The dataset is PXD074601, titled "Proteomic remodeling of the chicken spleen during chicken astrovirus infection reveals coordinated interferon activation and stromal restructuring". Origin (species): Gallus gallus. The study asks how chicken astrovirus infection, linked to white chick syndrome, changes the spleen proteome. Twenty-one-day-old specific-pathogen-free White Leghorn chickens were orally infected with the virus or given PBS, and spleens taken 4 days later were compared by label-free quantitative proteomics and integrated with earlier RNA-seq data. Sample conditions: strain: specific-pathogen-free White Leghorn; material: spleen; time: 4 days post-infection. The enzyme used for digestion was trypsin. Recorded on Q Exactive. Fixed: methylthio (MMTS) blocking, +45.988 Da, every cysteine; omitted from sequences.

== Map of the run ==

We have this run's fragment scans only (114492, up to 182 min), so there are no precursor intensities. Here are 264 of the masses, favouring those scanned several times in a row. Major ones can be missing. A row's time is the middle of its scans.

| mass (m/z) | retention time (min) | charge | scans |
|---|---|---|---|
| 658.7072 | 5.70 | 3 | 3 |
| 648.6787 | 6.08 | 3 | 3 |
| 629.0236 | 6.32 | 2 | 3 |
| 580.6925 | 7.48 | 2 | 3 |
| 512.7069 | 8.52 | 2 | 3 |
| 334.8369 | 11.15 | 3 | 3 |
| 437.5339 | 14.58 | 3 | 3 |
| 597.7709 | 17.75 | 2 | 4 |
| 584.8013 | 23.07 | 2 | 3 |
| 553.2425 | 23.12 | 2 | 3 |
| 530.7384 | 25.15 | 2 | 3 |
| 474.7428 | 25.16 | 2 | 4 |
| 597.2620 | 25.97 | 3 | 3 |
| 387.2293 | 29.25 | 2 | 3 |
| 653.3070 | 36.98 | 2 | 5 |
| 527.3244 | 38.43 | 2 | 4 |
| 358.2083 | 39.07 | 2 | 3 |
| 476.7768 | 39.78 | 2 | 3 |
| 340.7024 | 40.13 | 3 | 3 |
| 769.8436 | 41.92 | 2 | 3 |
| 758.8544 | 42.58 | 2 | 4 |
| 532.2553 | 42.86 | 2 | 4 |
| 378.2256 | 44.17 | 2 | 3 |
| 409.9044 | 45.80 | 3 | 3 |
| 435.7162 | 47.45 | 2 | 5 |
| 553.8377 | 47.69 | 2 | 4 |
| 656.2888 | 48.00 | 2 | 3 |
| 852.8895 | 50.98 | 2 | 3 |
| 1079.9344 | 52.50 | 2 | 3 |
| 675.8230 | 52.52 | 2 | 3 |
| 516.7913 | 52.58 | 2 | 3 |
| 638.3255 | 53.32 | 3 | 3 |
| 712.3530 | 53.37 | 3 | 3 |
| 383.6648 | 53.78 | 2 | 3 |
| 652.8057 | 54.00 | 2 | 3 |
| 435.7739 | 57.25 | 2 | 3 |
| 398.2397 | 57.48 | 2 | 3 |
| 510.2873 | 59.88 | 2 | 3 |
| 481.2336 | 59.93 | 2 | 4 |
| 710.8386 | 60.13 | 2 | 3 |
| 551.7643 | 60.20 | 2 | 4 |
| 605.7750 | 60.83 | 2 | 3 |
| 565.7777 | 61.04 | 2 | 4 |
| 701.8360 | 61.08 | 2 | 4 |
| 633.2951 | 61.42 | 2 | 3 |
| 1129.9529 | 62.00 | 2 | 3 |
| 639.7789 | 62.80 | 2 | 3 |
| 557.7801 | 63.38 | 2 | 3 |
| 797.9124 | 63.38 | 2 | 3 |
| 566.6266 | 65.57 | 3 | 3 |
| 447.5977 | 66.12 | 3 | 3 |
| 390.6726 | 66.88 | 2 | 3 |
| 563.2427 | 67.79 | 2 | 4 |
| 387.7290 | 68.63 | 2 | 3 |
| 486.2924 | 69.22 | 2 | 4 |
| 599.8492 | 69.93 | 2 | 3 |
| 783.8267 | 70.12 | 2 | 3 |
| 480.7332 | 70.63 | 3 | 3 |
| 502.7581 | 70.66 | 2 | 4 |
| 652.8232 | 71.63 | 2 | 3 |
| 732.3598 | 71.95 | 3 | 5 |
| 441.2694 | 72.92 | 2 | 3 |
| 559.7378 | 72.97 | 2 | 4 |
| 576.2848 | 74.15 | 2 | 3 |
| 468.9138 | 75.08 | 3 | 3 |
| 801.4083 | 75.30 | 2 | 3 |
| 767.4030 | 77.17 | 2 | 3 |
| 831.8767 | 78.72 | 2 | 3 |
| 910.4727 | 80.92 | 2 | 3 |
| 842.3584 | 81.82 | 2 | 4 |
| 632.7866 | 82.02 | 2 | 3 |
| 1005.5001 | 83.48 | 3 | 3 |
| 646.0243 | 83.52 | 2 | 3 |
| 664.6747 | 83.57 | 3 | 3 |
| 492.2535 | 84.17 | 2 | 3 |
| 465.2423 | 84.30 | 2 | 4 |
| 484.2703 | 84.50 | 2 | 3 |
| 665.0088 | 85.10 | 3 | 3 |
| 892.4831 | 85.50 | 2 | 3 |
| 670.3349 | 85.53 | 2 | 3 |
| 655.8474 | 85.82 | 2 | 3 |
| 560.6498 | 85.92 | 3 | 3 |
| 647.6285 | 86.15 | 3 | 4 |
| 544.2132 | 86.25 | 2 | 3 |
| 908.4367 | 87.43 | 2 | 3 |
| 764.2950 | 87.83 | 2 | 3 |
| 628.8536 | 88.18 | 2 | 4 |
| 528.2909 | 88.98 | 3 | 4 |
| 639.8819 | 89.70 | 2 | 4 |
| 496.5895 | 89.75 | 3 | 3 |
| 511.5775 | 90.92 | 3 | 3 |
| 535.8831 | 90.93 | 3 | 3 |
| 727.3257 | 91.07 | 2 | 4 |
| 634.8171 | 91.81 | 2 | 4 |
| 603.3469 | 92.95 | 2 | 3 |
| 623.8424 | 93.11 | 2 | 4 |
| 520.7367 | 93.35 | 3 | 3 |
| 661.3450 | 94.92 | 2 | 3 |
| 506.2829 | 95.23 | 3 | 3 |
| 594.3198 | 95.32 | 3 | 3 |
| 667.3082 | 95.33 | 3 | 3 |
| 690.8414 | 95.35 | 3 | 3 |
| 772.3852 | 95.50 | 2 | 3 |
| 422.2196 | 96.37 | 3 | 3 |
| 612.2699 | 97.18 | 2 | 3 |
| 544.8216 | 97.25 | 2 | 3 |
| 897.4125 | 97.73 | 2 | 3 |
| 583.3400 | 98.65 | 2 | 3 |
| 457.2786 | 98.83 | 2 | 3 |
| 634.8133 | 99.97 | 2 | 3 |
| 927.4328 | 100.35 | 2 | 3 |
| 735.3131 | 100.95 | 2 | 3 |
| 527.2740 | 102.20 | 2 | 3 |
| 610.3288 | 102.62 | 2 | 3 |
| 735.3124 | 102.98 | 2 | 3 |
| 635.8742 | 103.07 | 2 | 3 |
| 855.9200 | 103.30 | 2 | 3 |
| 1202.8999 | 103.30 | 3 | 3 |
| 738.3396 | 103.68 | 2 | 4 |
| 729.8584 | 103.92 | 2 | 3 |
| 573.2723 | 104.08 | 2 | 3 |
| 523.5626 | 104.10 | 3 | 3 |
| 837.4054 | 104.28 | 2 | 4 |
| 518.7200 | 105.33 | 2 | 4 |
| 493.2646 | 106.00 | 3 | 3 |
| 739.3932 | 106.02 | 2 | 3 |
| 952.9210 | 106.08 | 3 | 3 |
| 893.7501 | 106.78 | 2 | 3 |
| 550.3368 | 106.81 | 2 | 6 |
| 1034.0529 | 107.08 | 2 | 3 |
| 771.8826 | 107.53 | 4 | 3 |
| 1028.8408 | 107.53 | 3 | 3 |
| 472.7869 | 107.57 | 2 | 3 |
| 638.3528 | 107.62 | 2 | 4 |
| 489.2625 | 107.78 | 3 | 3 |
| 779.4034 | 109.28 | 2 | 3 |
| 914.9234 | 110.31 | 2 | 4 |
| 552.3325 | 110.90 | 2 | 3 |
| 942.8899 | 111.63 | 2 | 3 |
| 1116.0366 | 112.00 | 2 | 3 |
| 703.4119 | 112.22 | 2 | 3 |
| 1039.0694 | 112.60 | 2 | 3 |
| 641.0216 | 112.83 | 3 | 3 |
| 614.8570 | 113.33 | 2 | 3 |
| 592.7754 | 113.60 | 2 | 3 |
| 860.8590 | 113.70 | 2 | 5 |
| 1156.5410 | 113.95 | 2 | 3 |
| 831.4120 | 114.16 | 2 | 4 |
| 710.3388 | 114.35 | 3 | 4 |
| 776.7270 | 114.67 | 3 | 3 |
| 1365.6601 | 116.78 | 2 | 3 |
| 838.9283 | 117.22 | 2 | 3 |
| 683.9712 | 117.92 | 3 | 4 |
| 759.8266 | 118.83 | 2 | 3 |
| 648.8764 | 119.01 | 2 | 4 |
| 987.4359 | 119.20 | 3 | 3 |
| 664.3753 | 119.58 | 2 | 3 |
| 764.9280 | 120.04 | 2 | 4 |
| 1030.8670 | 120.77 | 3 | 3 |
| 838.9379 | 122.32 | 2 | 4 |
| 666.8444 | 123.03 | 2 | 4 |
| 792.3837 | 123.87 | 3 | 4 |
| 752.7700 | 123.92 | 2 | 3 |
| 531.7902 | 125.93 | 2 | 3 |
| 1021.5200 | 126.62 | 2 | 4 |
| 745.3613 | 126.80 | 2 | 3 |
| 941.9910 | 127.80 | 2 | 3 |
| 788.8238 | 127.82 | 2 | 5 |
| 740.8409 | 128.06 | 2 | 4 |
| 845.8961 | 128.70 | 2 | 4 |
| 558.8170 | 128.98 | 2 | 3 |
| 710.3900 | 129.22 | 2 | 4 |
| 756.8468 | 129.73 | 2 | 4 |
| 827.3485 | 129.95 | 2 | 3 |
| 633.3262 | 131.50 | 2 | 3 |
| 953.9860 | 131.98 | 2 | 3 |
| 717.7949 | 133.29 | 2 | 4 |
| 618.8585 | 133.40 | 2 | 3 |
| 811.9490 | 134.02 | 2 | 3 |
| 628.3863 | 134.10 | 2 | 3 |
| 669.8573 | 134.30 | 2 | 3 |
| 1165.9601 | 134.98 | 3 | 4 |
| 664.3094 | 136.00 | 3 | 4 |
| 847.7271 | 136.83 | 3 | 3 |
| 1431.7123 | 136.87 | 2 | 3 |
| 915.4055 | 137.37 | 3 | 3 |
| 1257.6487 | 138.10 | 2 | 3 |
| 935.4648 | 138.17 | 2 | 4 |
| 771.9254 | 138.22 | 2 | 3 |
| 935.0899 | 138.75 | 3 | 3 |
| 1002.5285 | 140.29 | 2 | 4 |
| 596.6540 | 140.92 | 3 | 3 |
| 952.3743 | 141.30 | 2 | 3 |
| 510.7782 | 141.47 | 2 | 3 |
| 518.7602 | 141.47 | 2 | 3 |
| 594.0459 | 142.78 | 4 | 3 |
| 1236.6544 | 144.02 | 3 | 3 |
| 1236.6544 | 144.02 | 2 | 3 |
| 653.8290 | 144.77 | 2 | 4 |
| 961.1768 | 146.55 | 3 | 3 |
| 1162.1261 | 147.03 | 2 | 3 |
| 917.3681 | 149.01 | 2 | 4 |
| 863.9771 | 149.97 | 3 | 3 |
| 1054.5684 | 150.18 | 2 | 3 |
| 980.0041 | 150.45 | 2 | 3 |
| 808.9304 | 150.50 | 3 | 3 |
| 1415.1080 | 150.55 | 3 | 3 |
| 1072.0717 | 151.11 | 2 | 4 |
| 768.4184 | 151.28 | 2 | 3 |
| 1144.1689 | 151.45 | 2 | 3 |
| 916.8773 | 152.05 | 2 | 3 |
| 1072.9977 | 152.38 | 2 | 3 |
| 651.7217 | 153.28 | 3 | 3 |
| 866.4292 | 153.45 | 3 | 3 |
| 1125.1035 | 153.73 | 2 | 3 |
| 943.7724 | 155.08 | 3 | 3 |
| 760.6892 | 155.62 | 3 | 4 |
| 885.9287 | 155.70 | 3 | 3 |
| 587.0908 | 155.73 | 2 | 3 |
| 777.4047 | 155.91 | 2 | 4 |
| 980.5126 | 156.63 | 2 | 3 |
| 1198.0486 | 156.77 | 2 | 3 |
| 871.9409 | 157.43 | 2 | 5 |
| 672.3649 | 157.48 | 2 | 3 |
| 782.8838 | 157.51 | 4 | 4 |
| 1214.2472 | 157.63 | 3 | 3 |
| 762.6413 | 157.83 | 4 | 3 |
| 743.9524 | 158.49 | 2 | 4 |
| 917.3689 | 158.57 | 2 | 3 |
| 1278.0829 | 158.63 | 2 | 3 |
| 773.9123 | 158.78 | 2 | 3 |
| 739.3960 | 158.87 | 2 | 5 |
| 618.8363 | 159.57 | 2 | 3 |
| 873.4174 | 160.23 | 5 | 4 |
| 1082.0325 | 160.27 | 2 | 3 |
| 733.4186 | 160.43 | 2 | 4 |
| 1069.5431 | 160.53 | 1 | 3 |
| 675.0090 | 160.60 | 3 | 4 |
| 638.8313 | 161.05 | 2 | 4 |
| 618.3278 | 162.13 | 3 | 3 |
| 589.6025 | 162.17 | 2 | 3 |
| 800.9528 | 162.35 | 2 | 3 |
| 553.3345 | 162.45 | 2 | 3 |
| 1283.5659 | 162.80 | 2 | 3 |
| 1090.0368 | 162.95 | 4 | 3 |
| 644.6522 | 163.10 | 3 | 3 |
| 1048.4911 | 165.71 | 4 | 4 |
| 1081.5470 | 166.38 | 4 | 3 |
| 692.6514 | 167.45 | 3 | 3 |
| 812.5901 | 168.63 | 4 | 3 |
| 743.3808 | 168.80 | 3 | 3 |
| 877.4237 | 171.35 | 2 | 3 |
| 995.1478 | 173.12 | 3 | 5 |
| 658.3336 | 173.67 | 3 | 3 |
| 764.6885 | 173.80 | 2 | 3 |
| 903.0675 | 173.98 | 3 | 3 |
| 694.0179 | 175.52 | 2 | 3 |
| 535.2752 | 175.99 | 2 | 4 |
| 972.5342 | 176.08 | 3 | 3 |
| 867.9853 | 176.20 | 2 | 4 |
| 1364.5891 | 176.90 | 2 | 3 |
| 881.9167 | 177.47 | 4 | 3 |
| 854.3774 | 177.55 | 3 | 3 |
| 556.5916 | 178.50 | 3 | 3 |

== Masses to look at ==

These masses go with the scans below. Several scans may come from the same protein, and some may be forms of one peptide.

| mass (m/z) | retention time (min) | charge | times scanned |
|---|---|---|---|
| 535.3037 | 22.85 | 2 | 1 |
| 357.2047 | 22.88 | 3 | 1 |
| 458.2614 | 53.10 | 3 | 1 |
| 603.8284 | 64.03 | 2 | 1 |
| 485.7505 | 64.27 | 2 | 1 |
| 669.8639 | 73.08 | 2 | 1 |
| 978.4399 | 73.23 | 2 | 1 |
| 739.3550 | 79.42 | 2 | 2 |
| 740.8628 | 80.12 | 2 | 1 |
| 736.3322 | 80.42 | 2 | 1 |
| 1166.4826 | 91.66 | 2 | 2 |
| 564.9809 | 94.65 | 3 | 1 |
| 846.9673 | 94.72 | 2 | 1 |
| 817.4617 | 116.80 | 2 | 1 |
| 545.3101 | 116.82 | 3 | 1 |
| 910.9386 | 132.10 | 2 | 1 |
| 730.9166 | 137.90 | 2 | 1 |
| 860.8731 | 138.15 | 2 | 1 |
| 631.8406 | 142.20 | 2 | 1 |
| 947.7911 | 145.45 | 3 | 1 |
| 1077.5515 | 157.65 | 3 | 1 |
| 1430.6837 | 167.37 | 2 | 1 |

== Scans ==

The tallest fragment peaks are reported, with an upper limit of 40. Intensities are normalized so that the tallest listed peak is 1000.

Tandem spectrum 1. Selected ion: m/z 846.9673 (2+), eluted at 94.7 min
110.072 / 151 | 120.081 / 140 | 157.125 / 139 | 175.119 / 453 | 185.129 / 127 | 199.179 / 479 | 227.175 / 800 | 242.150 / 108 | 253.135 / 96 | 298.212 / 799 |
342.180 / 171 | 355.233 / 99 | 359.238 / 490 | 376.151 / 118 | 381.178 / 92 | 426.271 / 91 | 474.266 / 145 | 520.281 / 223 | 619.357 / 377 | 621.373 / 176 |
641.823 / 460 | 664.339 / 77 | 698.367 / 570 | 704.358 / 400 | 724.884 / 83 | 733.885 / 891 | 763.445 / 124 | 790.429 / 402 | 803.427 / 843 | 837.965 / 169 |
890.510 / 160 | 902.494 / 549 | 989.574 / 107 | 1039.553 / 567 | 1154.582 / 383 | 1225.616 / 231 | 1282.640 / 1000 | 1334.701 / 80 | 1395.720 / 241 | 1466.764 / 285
Suggested sequence: LLALGADHVVTEDALR (99%)
Fragment assignments: y1 at 175.119; y3 at 359.238; y4 at 474.266; y6 at 704.358; y7 at 803.427; y8 at 902.494; y9 at 1039.553; y9(2+) at 520.281; y10 at 1154.582; y11 at 1225.616; y12 at 1282.640; y12(2+) at 641.823; y13 at 1395.720; y13(2+) at 698.367; y14 at 1466.764; y14(2+) at 733.885; y15(2+) at 790.429; b2 at 227.175; b3 at 298.212; b9 at 890.510; b10 at 989.574; b13 at 1334.701; y14-H2O(2+) at 724.884; a2 at 199.179; p-H2O(2+) at 837.965; int(LA) at 185.129; int(ALG) at 242.150; int(LALG) at 355.233; H immonium at 110.072

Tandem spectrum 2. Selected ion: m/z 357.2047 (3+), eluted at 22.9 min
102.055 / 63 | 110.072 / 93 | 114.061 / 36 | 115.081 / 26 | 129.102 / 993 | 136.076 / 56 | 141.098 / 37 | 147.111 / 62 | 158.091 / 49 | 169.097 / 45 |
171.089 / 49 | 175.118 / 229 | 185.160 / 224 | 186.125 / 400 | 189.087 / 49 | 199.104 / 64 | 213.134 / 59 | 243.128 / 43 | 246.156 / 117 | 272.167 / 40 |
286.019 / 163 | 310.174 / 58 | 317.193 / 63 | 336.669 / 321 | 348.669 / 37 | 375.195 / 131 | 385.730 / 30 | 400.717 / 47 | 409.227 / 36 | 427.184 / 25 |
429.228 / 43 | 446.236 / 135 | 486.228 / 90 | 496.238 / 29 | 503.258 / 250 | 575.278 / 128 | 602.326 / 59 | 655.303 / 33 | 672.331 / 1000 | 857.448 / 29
Suggested sequence: VLGKPEEAAR (99%)
Fragment assignments: y1 at 175.118; y2 at 246.156; y3 at 317.193; y4 at 446.236; y5 at 575.278; y6 at 672.331; y6(2+) at 336.669; y7(2+) at 400.717; y8 at 857.448; y8(2+) at 429.228; y1-NH3 at 158.091; y6-NH3 at 655.303; int(GK) at 186.125; int(PEEA) at 427.184; E immonium at 102.055

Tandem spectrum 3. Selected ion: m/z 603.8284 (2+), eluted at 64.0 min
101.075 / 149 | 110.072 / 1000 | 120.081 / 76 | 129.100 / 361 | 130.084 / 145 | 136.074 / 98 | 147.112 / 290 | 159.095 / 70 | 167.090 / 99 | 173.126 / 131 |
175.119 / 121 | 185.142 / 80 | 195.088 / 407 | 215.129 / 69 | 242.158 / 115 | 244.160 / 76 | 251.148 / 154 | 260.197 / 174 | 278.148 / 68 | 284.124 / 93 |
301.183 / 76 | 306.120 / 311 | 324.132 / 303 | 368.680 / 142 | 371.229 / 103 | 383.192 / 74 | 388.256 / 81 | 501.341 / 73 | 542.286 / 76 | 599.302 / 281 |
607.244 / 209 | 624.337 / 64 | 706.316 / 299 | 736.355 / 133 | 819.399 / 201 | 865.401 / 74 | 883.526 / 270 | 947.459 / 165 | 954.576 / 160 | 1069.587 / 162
Suggested sequence: HGEPADVLQLK (99%)
Fragment assignments: y1 at 147.112; y2 at 260.197; y3 at 388.256; y4 at 501.341; y8 at 883.526; y10 at 1069.587; b2 at 195.088; b3 at 324.132; b6 at 607.244; b7 at 706.316; b8 at 819.399; b9 at 947.459; y1-NH3 at 130.084; y3-NH3 at 371.229; b3-H2O at 306.120; a2 at 167.090; int(GEP) at 284.124; int(PADV) at 383.192; int(PADVLQ) at 624.337; H immonium at 110.072

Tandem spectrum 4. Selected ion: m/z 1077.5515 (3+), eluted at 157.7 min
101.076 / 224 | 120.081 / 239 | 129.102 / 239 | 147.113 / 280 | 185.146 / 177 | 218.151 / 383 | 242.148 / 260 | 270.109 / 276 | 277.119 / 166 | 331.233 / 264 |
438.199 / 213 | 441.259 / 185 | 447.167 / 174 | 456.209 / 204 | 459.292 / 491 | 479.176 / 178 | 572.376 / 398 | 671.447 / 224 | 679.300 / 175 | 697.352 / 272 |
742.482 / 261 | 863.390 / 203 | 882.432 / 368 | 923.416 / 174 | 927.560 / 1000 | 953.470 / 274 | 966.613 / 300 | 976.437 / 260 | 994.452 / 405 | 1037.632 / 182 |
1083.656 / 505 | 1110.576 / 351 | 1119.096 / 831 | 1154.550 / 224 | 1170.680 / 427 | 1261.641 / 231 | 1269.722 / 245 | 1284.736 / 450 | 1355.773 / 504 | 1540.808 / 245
Suggested sequence: MLSDFESLAPGDSVIQNAANSGVGQAVIQIAK (90%)
Fragment assignments: y1 at 147.113; y2 at 218.151; y3 at 331.233; y4 at 459.292; y5 at 572.376; y6 at 671.447; y7 at 742.482; y9 at 927.560; y11 at 1083.656; y12 at 1170.680; y13 at 1284.736; y14 at 1355.773; y23(2+) at 1119.096; b8 at 923.416; b9 at 994.452; y1-H2O at 129.102; y23-NH3(2+) at 1110.576; b9-H2O at 976.437; int(IQ) at 242.148; int(PGD) at 270.109; int(FE) at 277.119; int(PGDSV) at 456.209; int(SDFE) at 479.176; F immonium at 120.081

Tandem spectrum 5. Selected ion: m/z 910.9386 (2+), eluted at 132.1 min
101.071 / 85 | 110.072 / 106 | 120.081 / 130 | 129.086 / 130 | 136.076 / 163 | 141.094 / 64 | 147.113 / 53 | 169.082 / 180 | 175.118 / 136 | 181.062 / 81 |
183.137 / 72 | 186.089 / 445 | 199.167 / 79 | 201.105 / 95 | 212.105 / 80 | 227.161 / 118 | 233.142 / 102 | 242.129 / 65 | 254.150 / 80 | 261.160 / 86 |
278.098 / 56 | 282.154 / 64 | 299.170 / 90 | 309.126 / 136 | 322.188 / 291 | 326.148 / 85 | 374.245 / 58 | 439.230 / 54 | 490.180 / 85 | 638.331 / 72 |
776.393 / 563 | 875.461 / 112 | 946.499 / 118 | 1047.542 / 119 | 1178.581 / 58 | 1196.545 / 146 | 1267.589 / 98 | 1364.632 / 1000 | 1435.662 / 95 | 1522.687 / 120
Suggested sequence: GQLSAPACTAVPLEDFR (99%)
Fragment assignments: y1 at 175.118; y2 at 322.188; y6 at 776.393; y7 at 875.461; y8 at 946.499; y9 at 1047.542; y10 at 1196.545; y11 at 1267.589; y12 at 1364.632; y13 at 1435.662; y14 at 1522.687; b2 at 186.089; b3 at 299.170; b5-H2O at 439.230; int(PACTA) at 490.180; Q immonium at 101.071; F immonium at 120.081

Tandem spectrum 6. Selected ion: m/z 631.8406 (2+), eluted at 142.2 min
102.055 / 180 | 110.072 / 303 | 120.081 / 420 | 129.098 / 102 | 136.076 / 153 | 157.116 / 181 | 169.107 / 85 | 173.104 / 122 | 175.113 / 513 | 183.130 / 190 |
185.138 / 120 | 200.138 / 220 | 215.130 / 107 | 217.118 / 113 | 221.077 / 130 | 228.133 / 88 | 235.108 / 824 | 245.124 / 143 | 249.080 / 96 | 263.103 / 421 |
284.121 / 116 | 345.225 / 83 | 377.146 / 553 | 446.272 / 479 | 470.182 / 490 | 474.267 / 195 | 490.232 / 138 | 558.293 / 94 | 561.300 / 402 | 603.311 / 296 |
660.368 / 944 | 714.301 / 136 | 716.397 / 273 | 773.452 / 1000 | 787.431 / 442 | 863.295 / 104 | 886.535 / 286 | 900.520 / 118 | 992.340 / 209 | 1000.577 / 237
Suggested sequence: DFNLLVDAISR (99%)
Fragment assignments: y4 at 446.272; y5 at 561.300; y6 at 660.368; y7 at 773.452; y8 at 886.535; y9 at 1000.577; b2 at 263.103; b3 at 377.146; b4 at 490.232; b5 at 603.311; y2-NH3 at 245.124; a2 at 235.108; int(NL-CO) at 200.138; int(NL) at 228.133; F immonium at 120.081

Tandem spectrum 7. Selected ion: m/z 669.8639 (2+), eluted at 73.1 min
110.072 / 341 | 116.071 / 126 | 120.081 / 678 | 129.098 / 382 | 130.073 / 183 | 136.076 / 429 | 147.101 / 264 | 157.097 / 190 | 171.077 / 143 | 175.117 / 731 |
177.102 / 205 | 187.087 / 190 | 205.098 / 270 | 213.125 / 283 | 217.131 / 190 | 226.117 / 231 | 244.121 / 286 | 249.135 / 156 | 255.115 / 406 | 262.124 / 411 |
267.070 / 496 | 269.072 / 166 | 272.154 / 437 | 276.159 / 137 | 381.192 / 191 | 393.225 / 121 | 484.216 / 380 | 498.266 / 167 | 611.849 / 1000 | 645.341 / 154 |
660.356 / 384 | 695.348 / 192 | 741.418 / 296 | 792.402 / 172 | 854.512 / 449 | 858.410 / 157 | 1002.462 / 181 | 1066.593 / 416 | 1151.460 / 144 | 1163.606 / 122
Suggested sequence: DRPDLPQLVER selected as M+1 (99%)
Fragment assignments: y1 at 175.117; y6 at 741.418; y7 at 854.512; y9 at 1066.593; y10(2+) at 611.849; b4 at 484.216; b10 at 1163.606; p-H2O(2+) at 660.356

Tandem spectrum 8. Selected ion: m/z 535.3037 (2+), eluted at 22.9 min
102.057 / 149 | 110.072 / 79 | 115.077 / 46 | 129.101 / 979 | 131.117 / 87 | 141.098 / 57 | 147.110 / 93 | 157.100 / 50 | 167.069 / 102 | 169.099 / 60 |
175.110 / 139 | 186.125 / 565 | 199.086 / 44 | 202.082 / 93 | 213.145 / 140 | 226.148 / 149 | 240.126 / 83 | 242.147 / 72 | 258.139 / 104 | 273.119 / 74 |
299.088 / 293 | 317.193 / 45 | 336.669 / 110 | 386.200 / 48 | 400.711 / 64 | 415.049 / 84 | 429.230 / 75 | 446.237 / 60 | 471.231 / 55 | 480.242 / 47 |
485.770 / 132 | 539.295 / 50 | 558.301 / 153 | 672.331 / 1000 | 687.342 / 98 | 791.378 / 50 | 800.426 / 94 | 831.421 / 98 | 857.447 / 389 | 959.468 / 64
The same neutral mass as scan 2, in a different charge state and at about the same time. The peaks in common include scan 2's y3, y4, y6, y6(2+), y8 and y8(2+).
Suggested sequence: VLGKPEEAAR (99%)
Fragment assignments: y3 at 317.193; y4 at 446.237; y6 at 672.331; y6(2+) at 336.669; y7 at 800.426; y8 at 857.447; y8(2+) at 429.230; y9(2+) at 485.770

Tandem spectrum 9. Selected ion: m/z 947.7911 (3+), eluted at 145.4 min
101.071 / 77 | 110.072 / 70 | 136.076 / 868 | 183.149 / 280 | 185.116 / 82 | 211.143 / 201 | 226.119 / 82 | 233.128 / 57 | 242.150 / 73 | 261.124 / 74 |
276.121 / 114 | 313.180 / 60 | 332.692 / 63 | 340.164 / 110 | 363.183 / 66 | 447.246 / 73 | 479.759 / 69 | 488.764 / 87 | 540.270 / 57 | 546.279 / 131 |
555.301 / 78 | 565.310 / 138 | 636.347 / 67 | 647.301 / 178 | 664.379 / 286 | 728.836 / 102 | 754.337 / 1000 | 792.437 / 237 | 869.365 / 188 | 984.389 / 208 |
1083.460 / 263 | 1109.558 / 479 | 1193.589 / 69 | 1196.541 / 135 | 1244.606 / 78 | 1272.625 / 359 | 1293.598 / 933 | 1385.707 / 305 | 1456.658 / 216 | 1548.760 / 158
Suggested sequence: HGGLSLVQTTDYIYPIVDDPYMMGR (99%)
Fragment assignments: y3 at 363.183; y6 at 754.337; y7 at 869.365; y8 at 984.389; y9 at 1083.460; y10 at 1196.541; y11 at 1293.598; y11(2+) at 647.301; y12 at 1456.658; y12(2+) at 728.836; b6 at 565.310; b7 at 664.379; b7(2+) at 332.692; b8 at 792.437; b9(2+) at 447.246; b11 at 1109.558; b12 at 1272.625; b13 at 1385.707; b14 at 1548.760; b10-H2O(2+) at 488.764; b11-H2O(2+) at 546.279; int(PI-CO) at 183.149; int(PI) at 211.143; int(YP-CO) at 233.128; int(YP) at 261.124; int(PIVDD) at 540.270; Q immonium at 101.071; H immonium at 110.072; Y immonium at 136.076

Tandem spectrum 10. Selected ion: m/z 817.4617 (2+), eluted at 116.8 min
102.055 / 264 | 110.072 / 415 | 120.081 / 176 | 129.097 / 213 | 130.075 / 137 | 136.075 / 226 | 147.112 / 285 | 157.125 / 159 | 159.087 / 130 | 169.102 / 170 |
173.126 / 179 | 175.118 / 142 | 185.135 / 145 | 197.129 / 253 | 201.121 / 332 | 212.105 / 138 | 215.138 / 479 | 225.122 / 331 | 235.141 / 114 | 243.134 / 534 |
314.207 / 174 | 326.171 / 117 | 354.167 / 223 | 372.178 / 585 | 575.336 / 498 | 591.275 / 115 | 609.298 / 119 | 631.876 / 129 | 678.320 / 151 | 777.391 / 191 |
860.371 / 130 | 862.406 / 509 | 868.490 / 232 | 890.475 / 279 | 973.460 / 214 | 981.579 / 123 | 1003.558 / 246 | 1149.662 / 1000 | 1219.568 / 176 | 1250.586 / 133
Suggested sequence: ELELPALGHSDVLIK (90%)
Fragment assignments: y1 at 147.112; y8 at 868.490; y9 at 981.579; y11 at 1149.662; y11(2+) at 575.336; y12(2+) at 631.876; b2 at 243.134; b3 at 372.178; b2-H2O at 225.122; b3-H2O at 354.167; a1 at 102.055; a2 at 215.138; H immonium at 110.072

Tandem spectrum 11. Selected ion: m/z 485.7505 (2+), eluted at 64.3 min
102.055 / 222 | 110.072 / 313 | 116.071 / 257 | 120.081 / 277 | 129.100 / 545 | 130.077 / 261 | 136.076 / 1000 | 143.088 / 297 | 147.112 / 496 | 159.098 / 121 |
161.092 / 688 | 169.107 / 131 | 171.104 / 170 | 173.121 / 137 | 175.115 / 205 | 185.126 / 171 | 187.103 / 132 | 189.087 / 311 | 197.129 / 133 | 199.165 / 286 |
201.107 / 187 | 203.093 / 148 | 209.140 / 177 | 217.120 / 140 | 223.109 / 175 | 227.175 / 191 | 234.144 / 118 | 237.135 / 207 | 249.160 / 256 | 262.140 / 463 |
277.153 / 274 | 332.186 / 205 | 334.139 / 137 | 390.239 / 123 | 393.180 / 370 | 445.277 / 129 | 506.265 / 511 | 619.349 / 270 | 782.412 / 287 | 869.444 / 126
Suggested sequence: TSYILMDK (99%)
Fragment assignments: y1 at 147.112; y2 at 262.140; y3 at 393.180; y4 at 506.265; y5 at 619.349; y6 at 782.412; y7 at 869.444; b2 at 189.087; b3-H2O at 334.139; a2 at 161.092; int(IL) at 227.175; int(YI-CO) at 249.160; int(YI) at 277.153; int(YIL) at 390.239; Y immonium at 136.076

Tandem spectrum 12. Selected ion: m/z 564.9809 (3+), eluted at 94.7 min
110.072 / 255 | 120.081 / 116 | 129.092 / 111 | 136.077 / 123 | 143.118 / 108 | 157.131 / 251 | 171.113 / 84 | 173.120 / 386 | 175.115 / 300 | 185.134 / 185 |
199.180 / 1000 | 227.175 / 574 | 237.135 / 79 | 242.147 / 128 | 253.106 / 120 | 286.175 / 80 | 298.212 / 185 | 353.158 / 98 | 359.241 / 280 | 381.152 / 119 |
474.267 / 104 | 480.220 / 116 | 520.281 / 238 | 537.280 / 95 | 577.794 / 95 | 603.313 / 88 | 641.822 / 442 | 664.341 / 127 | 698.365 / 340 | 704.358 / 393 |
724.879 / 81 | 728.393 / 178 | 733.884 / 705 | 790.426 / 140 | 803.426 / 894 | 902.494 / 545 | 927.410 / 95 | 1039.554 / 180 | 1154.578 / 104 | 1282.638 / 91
The same neutral mass as scan 1, in a different charge state and at about the same time. Recurring here: scan 1's y9, y9(2+), y10, y12, y12(2+), y13(2+), y14(2+) and y15(2+).
Suggested sequence: LLALGADHVVTEDALR (99%)
Fragment assignments: y3 at 359.241; y4 at 474.267; y5 at 603.313; y6 at 704.358; y7 at 803.426; y8 at 902.494; y9 at 1039.554; y9(2+) at 520.281; y10 at 1154.578; y10(2+) at 577.794; y12 at 1282.638; y12(2+) at 641.822; y13(2+) at 698.365; y14(2+) at 733.884; y15(2+) at 790.426; b2 at 227.175; b3 at 298.212; y14-H2O(2+) at 724.879; a2 at 199.180; int(LG-CO) at 143.118; int(LG) at 171.113; int(HV) at 237.135; int(GADH) at 381.152; H immonium at 110.072

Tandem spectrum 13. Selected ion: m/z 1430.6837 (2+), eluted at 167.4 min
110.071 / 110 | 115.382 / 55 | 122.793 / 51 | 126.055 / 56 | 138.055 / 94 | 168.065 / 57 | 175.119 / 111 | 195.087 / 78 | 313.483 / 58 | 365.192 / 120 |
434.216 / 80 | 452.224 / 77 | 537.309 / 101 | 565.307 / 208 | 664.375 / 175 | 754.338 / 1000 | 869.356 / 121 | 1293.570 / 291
Suggested sequence: HGGLSLVQTTDYIYP[+15.9949]IVDDPYMMGR selected as M+3 (85%)
Fragment assignments: y1 at 175.119; y6 at 754.338; y7 at 869.356; b2 at 195.087; b4 at 365.192; b5 at 452.224; b6 at 565.307; b7 at 664.375; b5-H2O at 434.216; a6 at 537.309; H immonium at 110.071

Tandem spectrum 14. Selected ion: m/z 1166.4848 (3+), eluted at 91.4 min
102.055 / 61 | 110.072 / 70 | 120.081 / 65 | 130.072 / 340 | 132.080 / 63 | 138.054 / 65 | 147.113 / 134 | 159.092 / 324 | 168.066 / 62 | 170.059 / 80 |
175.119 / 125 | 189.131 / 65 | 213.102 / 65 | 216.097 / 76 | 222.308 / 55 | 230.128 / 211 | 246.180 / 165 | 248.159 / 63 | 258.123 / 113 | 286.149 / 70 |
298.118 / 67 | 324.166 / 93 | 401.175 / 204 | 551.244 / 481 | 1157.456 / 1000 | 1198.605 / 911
Suggested sequence: no peptide assigned

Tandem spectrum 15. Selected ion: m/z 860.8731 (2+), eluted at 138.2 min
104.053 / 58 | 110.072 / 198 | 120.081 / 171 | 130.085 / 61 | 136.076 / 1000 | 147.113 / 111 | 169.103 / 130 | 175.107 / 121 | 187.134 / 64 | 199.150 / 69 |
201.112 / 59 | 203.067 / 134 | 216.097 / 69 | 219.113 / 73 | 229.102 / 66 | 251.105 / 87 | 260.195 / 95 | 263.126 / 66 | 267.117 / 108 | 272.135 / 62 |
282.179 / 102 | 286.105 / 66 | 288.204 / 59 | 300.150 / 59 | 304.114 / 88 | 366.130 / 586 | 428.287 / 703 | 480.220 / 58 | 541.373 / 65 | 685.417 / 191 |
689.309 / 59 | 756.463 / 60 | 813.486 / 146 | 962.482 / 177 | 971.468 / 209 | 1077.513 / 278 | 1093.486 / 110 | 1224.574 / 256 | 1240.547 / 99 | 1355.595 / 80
Suggested sequence: SDYMFDCGAGSLPALK (99%)
Fragment assignments: y1 at 147.113; y2 at 260.195; y4 at 428.287; y5 at 541.373; y7 at 685.417; y8 at 756.463; y9 at 813.486; y10 at 962.482; y11 at 1077.513; y12 at 1224.574; y13 at 1355.595; b2 at 203.067; b3 at 366.130; y1-NH3 at 130.085; int(AGS) at 216.097; M immonium at 104.053; F immonium at 120.081; Y immonium at 136.076

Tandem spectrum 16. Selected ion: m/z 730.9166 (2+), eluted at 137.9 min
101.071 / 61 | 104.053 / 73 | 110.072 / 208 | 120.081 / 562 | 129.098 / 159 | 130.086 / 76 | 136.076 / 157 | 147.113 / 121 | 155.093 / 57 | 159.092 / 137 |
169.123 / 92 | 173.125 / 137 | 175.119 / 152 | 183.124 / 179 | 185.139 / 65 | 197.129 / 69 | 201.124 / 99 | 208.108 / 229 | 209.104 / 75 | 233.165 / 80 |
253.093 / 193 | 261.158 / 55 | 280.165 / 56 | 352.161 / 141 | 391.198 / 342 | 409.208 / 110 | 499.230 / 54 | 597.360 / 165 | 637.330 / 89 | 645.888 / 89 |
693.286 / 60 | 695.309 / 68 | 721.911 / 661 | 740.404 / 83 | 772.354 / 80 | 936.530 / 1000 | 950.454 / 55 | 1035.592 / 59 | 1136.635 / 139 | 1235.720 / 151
Suggested sequence: QPVTVPVSAFIFR (99%)
Fragment assignments: y1 at 175.119; y6 at 740.404; y8 at 936.530; y9 at 1035.592; y10 at 1136.635; y11 at 1235.720; b2-H2O at 208.108; b4-NH3 at 409.208; a1 at 101.071; p-H2O(2+) at 721.911; int(PV) at 197.129; int(VT) at 201.124; int(FI-CO) at 233.165; int(FI) at 261.158; F immonium at 120.081

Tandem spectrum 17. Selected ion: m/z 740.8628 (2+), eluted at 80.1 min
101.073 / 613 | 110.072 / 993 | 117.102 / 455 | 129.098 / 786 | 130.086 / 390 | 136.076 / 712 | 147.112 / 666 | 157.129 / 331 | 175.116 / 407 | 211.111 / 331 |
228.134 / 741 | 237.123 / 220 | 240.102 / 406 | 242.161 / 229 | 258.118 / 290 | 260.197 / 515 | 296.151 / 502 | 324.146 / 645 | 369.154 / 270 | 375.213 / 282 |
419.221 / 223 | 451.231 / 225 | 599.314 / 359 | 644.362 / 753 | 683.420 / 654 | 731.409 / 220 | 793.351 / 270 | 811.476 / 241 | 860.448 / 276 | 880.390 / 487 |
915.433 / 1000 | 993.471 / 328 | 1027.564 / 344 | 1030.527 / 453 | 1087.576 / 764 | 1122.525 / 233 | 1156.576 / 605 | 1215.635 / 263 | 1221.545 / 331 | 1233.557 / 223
Suggested sequence: VQQELSCPGTLEK selected as M+3 (98%)
Fragment assignments: y1 at 147.112; y6 at 644.362; y7 at 793.351; y8 at 880.390; y9 at 993.471; y10 at 1122.525; b2 at 228.134; y1-NH3 at 130.086; y11-NH3 at 1233.557; b2-NH3 at 211.111

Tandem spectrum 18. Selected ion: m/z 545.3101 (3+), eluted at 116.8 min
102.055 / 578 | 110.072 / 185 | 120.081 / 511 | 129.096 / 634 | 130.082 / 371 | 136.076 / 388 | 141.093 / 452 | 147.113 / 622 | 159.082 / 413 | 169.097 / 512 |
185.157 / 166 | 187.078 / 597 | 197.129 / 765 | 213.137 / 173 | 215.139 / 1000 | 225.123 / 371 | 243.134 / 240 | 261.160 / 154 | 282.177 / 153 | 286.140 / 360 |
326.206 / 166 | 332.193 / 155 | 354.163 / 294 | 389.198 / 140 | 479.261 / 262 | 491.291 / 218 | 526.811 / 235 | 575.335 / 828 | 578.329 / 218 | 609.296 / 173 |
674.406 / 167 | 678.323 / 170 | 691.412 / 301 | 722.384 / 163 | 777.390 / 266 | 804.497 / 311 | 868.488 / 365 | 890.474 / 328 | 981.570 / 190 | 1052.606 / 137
The same neutral mass as scan 10, in a different charge state and at about the same time. Shared peaks include scan 10's b2, y1, y8, y9 and y11(2+).
Suggested sequence: ELELPALGHSDVLIK (99%)
Fragment assignments: y1 at 147.113; y6 at 674.406; y8 at 868.488; y9 at 981.570; y9(2+) at 491.291; y10 at 1052.606; y10(2+) at 526.811; y11(2+) at 575.335; b2 at 243.134; b2-H2O at 225.123; b3-H2O at 354.163; a1 at 102.055; a2 at 215.139; H immonium at 110.072

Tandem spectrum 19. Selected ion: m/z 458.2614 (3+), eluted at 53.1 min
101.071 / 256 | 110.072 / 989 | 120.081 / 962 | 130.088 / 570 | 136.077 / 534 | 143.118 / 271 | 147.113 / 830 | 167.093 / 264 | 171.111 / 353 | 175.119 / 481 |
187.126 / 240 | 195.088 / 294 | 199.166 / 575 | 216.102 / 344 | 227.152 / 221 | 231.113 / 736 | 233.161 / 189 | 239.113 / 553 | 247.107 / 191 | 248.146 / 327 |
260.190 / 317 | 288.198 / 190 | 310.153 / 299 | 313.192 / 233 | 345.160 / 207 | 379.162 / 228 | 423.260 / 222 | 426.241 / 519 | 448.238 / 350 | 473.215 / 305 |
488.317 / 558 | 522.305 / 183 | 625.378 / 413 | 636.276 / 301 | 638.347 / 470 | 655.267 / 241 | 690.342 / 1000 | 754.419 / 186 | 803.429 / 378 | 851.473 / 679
Suggested sequence: THAVLPEHSLLR (99%)
Fragment assignments: y1 at 175.119; y4 at 488.317; y5 at 625.378; y5(2+) at 313.192; y6 at 754.419; y7 at 851.473; y7(2+) at 426.241; b2 at 239.113; b3 at 310.153; b5 at 522.305; H immonium at 110.072

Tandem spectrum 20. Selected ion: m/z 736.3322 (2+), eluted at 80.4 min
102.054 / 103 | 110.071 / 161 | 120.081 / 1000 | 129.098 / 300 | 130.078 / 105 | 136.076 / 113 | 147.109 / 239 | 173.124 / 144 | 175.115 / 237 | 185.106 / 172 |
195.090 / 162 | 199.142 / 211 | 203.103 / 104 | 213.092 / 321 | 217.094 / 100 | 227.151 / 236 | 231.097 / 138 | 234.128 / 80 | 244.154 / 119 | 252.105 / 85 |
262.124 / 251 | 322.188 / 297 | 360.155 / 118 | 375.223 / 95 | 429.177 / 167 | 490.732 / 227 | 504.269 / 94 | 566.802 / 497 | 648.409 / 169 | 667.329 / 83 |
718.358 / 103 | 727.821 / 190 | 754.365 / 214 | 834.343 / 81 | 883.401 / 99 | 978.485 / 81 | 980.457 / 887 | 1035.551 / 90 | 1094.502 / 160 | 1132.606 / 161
Suggested sequence: ETFNPESYELDK (99%)
Fragment assignments: y3 at 375.223; y4 at 504.269; y5 at 667.329; y6 at 754.365; y7 at 883.401; y8 at 980.457; y8(2+) at 490.732; y9 at 1094.502; b2 at 231.097; b3-H2O at 360.155; a1 at 102.054; a2 at 203.103; p-NH3(2+) at 727.821; F immonium at 120.081; Y immonium at 136.076

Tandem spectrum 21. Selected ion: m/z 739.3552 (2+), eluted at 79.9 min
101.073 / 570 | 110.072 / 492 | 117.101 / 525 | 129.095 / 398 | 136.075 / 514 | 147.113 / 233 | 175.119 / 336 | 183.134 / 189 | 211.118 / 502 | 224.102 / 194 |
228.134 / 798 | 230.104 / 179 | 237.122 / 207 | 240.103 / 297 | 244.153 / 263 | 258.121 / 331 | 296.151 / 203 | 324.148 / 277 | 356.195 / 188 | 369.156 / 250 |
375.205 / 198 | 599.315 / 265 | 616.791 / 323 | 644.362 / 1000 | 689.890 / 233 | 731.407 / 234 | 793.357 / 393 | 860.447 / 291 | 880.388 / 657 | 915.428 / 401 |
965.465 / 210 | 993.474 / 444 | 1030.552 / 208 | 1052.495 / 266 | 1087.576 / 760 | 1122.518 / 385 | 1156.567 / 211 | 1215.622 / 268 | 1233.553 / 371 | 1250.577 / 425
Suggested sequence: VQQELSCPGTLEK (99%)
Fragment assignments: y1 at 147.113; y6 at 644.362; y7 at 793.357; y8 at 880.388; y9 at 993.474; y10 at 1122.518; y11 at 1250.577; b2 at 228.134; b3 at 356.195; y11-NH3 at 1233.553; y11-H2O(2+) at 616.791

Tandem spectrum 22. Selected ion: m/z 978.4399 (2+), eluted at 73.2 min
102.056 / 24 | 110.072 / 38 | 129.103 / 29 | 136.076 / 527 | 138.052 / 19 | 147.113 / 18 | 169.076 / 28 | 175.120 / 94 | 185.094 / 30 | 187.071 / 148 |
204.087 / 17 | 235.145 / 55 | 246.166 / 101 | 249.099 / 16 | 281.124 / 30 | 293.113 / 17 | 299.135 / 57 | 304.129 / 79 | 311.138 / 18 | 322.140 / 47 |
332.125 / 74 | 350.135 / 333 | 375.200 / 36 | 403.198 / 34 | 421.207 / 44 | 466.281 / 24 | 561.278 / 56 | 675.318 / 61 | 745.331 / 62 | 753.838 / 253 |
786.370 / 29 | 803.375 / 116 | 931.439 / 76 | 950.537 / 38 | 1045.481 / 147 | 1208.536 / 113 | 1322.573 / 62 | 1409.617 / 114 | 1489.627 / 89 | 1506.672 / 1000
Suggested sequence: EGYVPSNYNQQNWEAR selected as M+1 (99%)
Fragment assignments: y1 at 175.120; y3 at 375.200; y4 at 561.278; y5 at 675.318; y6 at 803.375; y7 at 931.439; y8 at 1045.481; y9 at 1208.536; y11 at 1409.617; y12 at 1506.672; y12(2+) at 753.838; b2 at 187.071; b3 at 350.135; y12-NH3(2+) at 745.331; b3-H2O at 332.125; a1 at 102.056; a3 at 322.140; int(PS) at 185.094; int(PSN-H2O) at 281.124; int(PSN) at 299.135; Y immonium at 136.076

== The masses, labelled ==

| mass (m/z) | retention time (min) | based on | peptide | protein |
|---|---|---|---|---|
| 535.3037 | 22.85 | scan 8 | VLGKPEEAAR | GSS |
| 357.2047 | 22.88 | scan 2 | VLGKPEEAAR | GSS |
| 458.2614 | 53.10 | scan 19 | THAVLPEHSLLR | MECR |
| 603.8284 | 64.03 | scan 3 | HGEPADVLQLK | MECR |
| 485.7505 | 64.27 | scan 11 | TSYILMDK | GSS |
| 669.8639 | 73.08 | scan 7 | DRPDLPQLVER selected as M+1 | MECR |
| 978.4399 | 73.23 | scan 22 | EGYVPSNYNQQNWEAR selected as M+1 | GSS |
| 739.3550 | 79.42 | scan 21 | VQQELSCPGTLEK | GSS |
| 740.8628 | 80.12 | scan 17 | VQQELSCPGTLEK selected as M+3 | GSS |
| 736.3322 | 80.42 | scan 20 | ETFNPESYELDK | SEPHS1 |
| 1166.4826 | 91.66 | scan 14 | unlabelled | - |
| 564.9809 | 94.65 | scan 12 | LLALGADHVVTEDALR | MECR |
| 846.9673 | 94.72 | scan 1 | LLALGADHVVTEDALR | MECR |
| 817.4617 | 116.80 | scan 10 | ELELPALGHSDVLIK | MECR |
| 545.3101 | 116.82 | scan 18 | ELELPALGHSDVLIK | MECR |
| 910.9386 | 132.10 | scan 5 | GQLSAPACTAVPLEDFR | MECR |
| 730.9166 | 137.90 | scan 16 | QPVTVPVSAFIFR | MECR |
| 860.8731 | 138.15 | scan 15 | SDYMFDCGAGSLPALK | GSS |
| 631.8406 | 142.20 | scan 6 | DFNLLVDAISR | GSS |
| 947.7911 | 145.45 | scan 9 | HGGLSLVQTTDYIYPIVDDPYMMGR | SEPHS1 |
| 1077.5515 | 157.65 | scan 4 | MLSDFESLAPGDSVIQNAANSGVGQAVIQIAK | MECR |
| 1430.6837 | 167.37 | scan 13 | HGGLSLVQTTDYIYP[+15.9949]IVDDPYMMGR selected as M+3 | SEPHS1 |

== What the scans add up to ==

- Scans 1, 3, 4, 5, 7, 10, 12, 16, 18 and 19: 8 peptides of Enoyl-[acyl-carrier-protein] reductase, mitochondrial (MECR, A0A8V0YVJ3). These scans cover residues 39-64, 128-139, 162-193, 205-231, 279-291 and 326-342 of its 361 residues.
- Scans 2, 6, 8, 11, 15, 17, 21 and 22: 6 peptides of Glutathione synthetase (GSS, A0A8V0ZV37). These scans cover residues 71-81, 147-162, 190-199, 289-304, 328-340 and 414-421 of its 495 residues.
- Scans 9, 13 and 20: 2 peptides of Selenide, water dikinase 1 (SEPHS1, A0A8V0XGX5). These scans cover residues 40-51 and 112-136 of its 427 residues.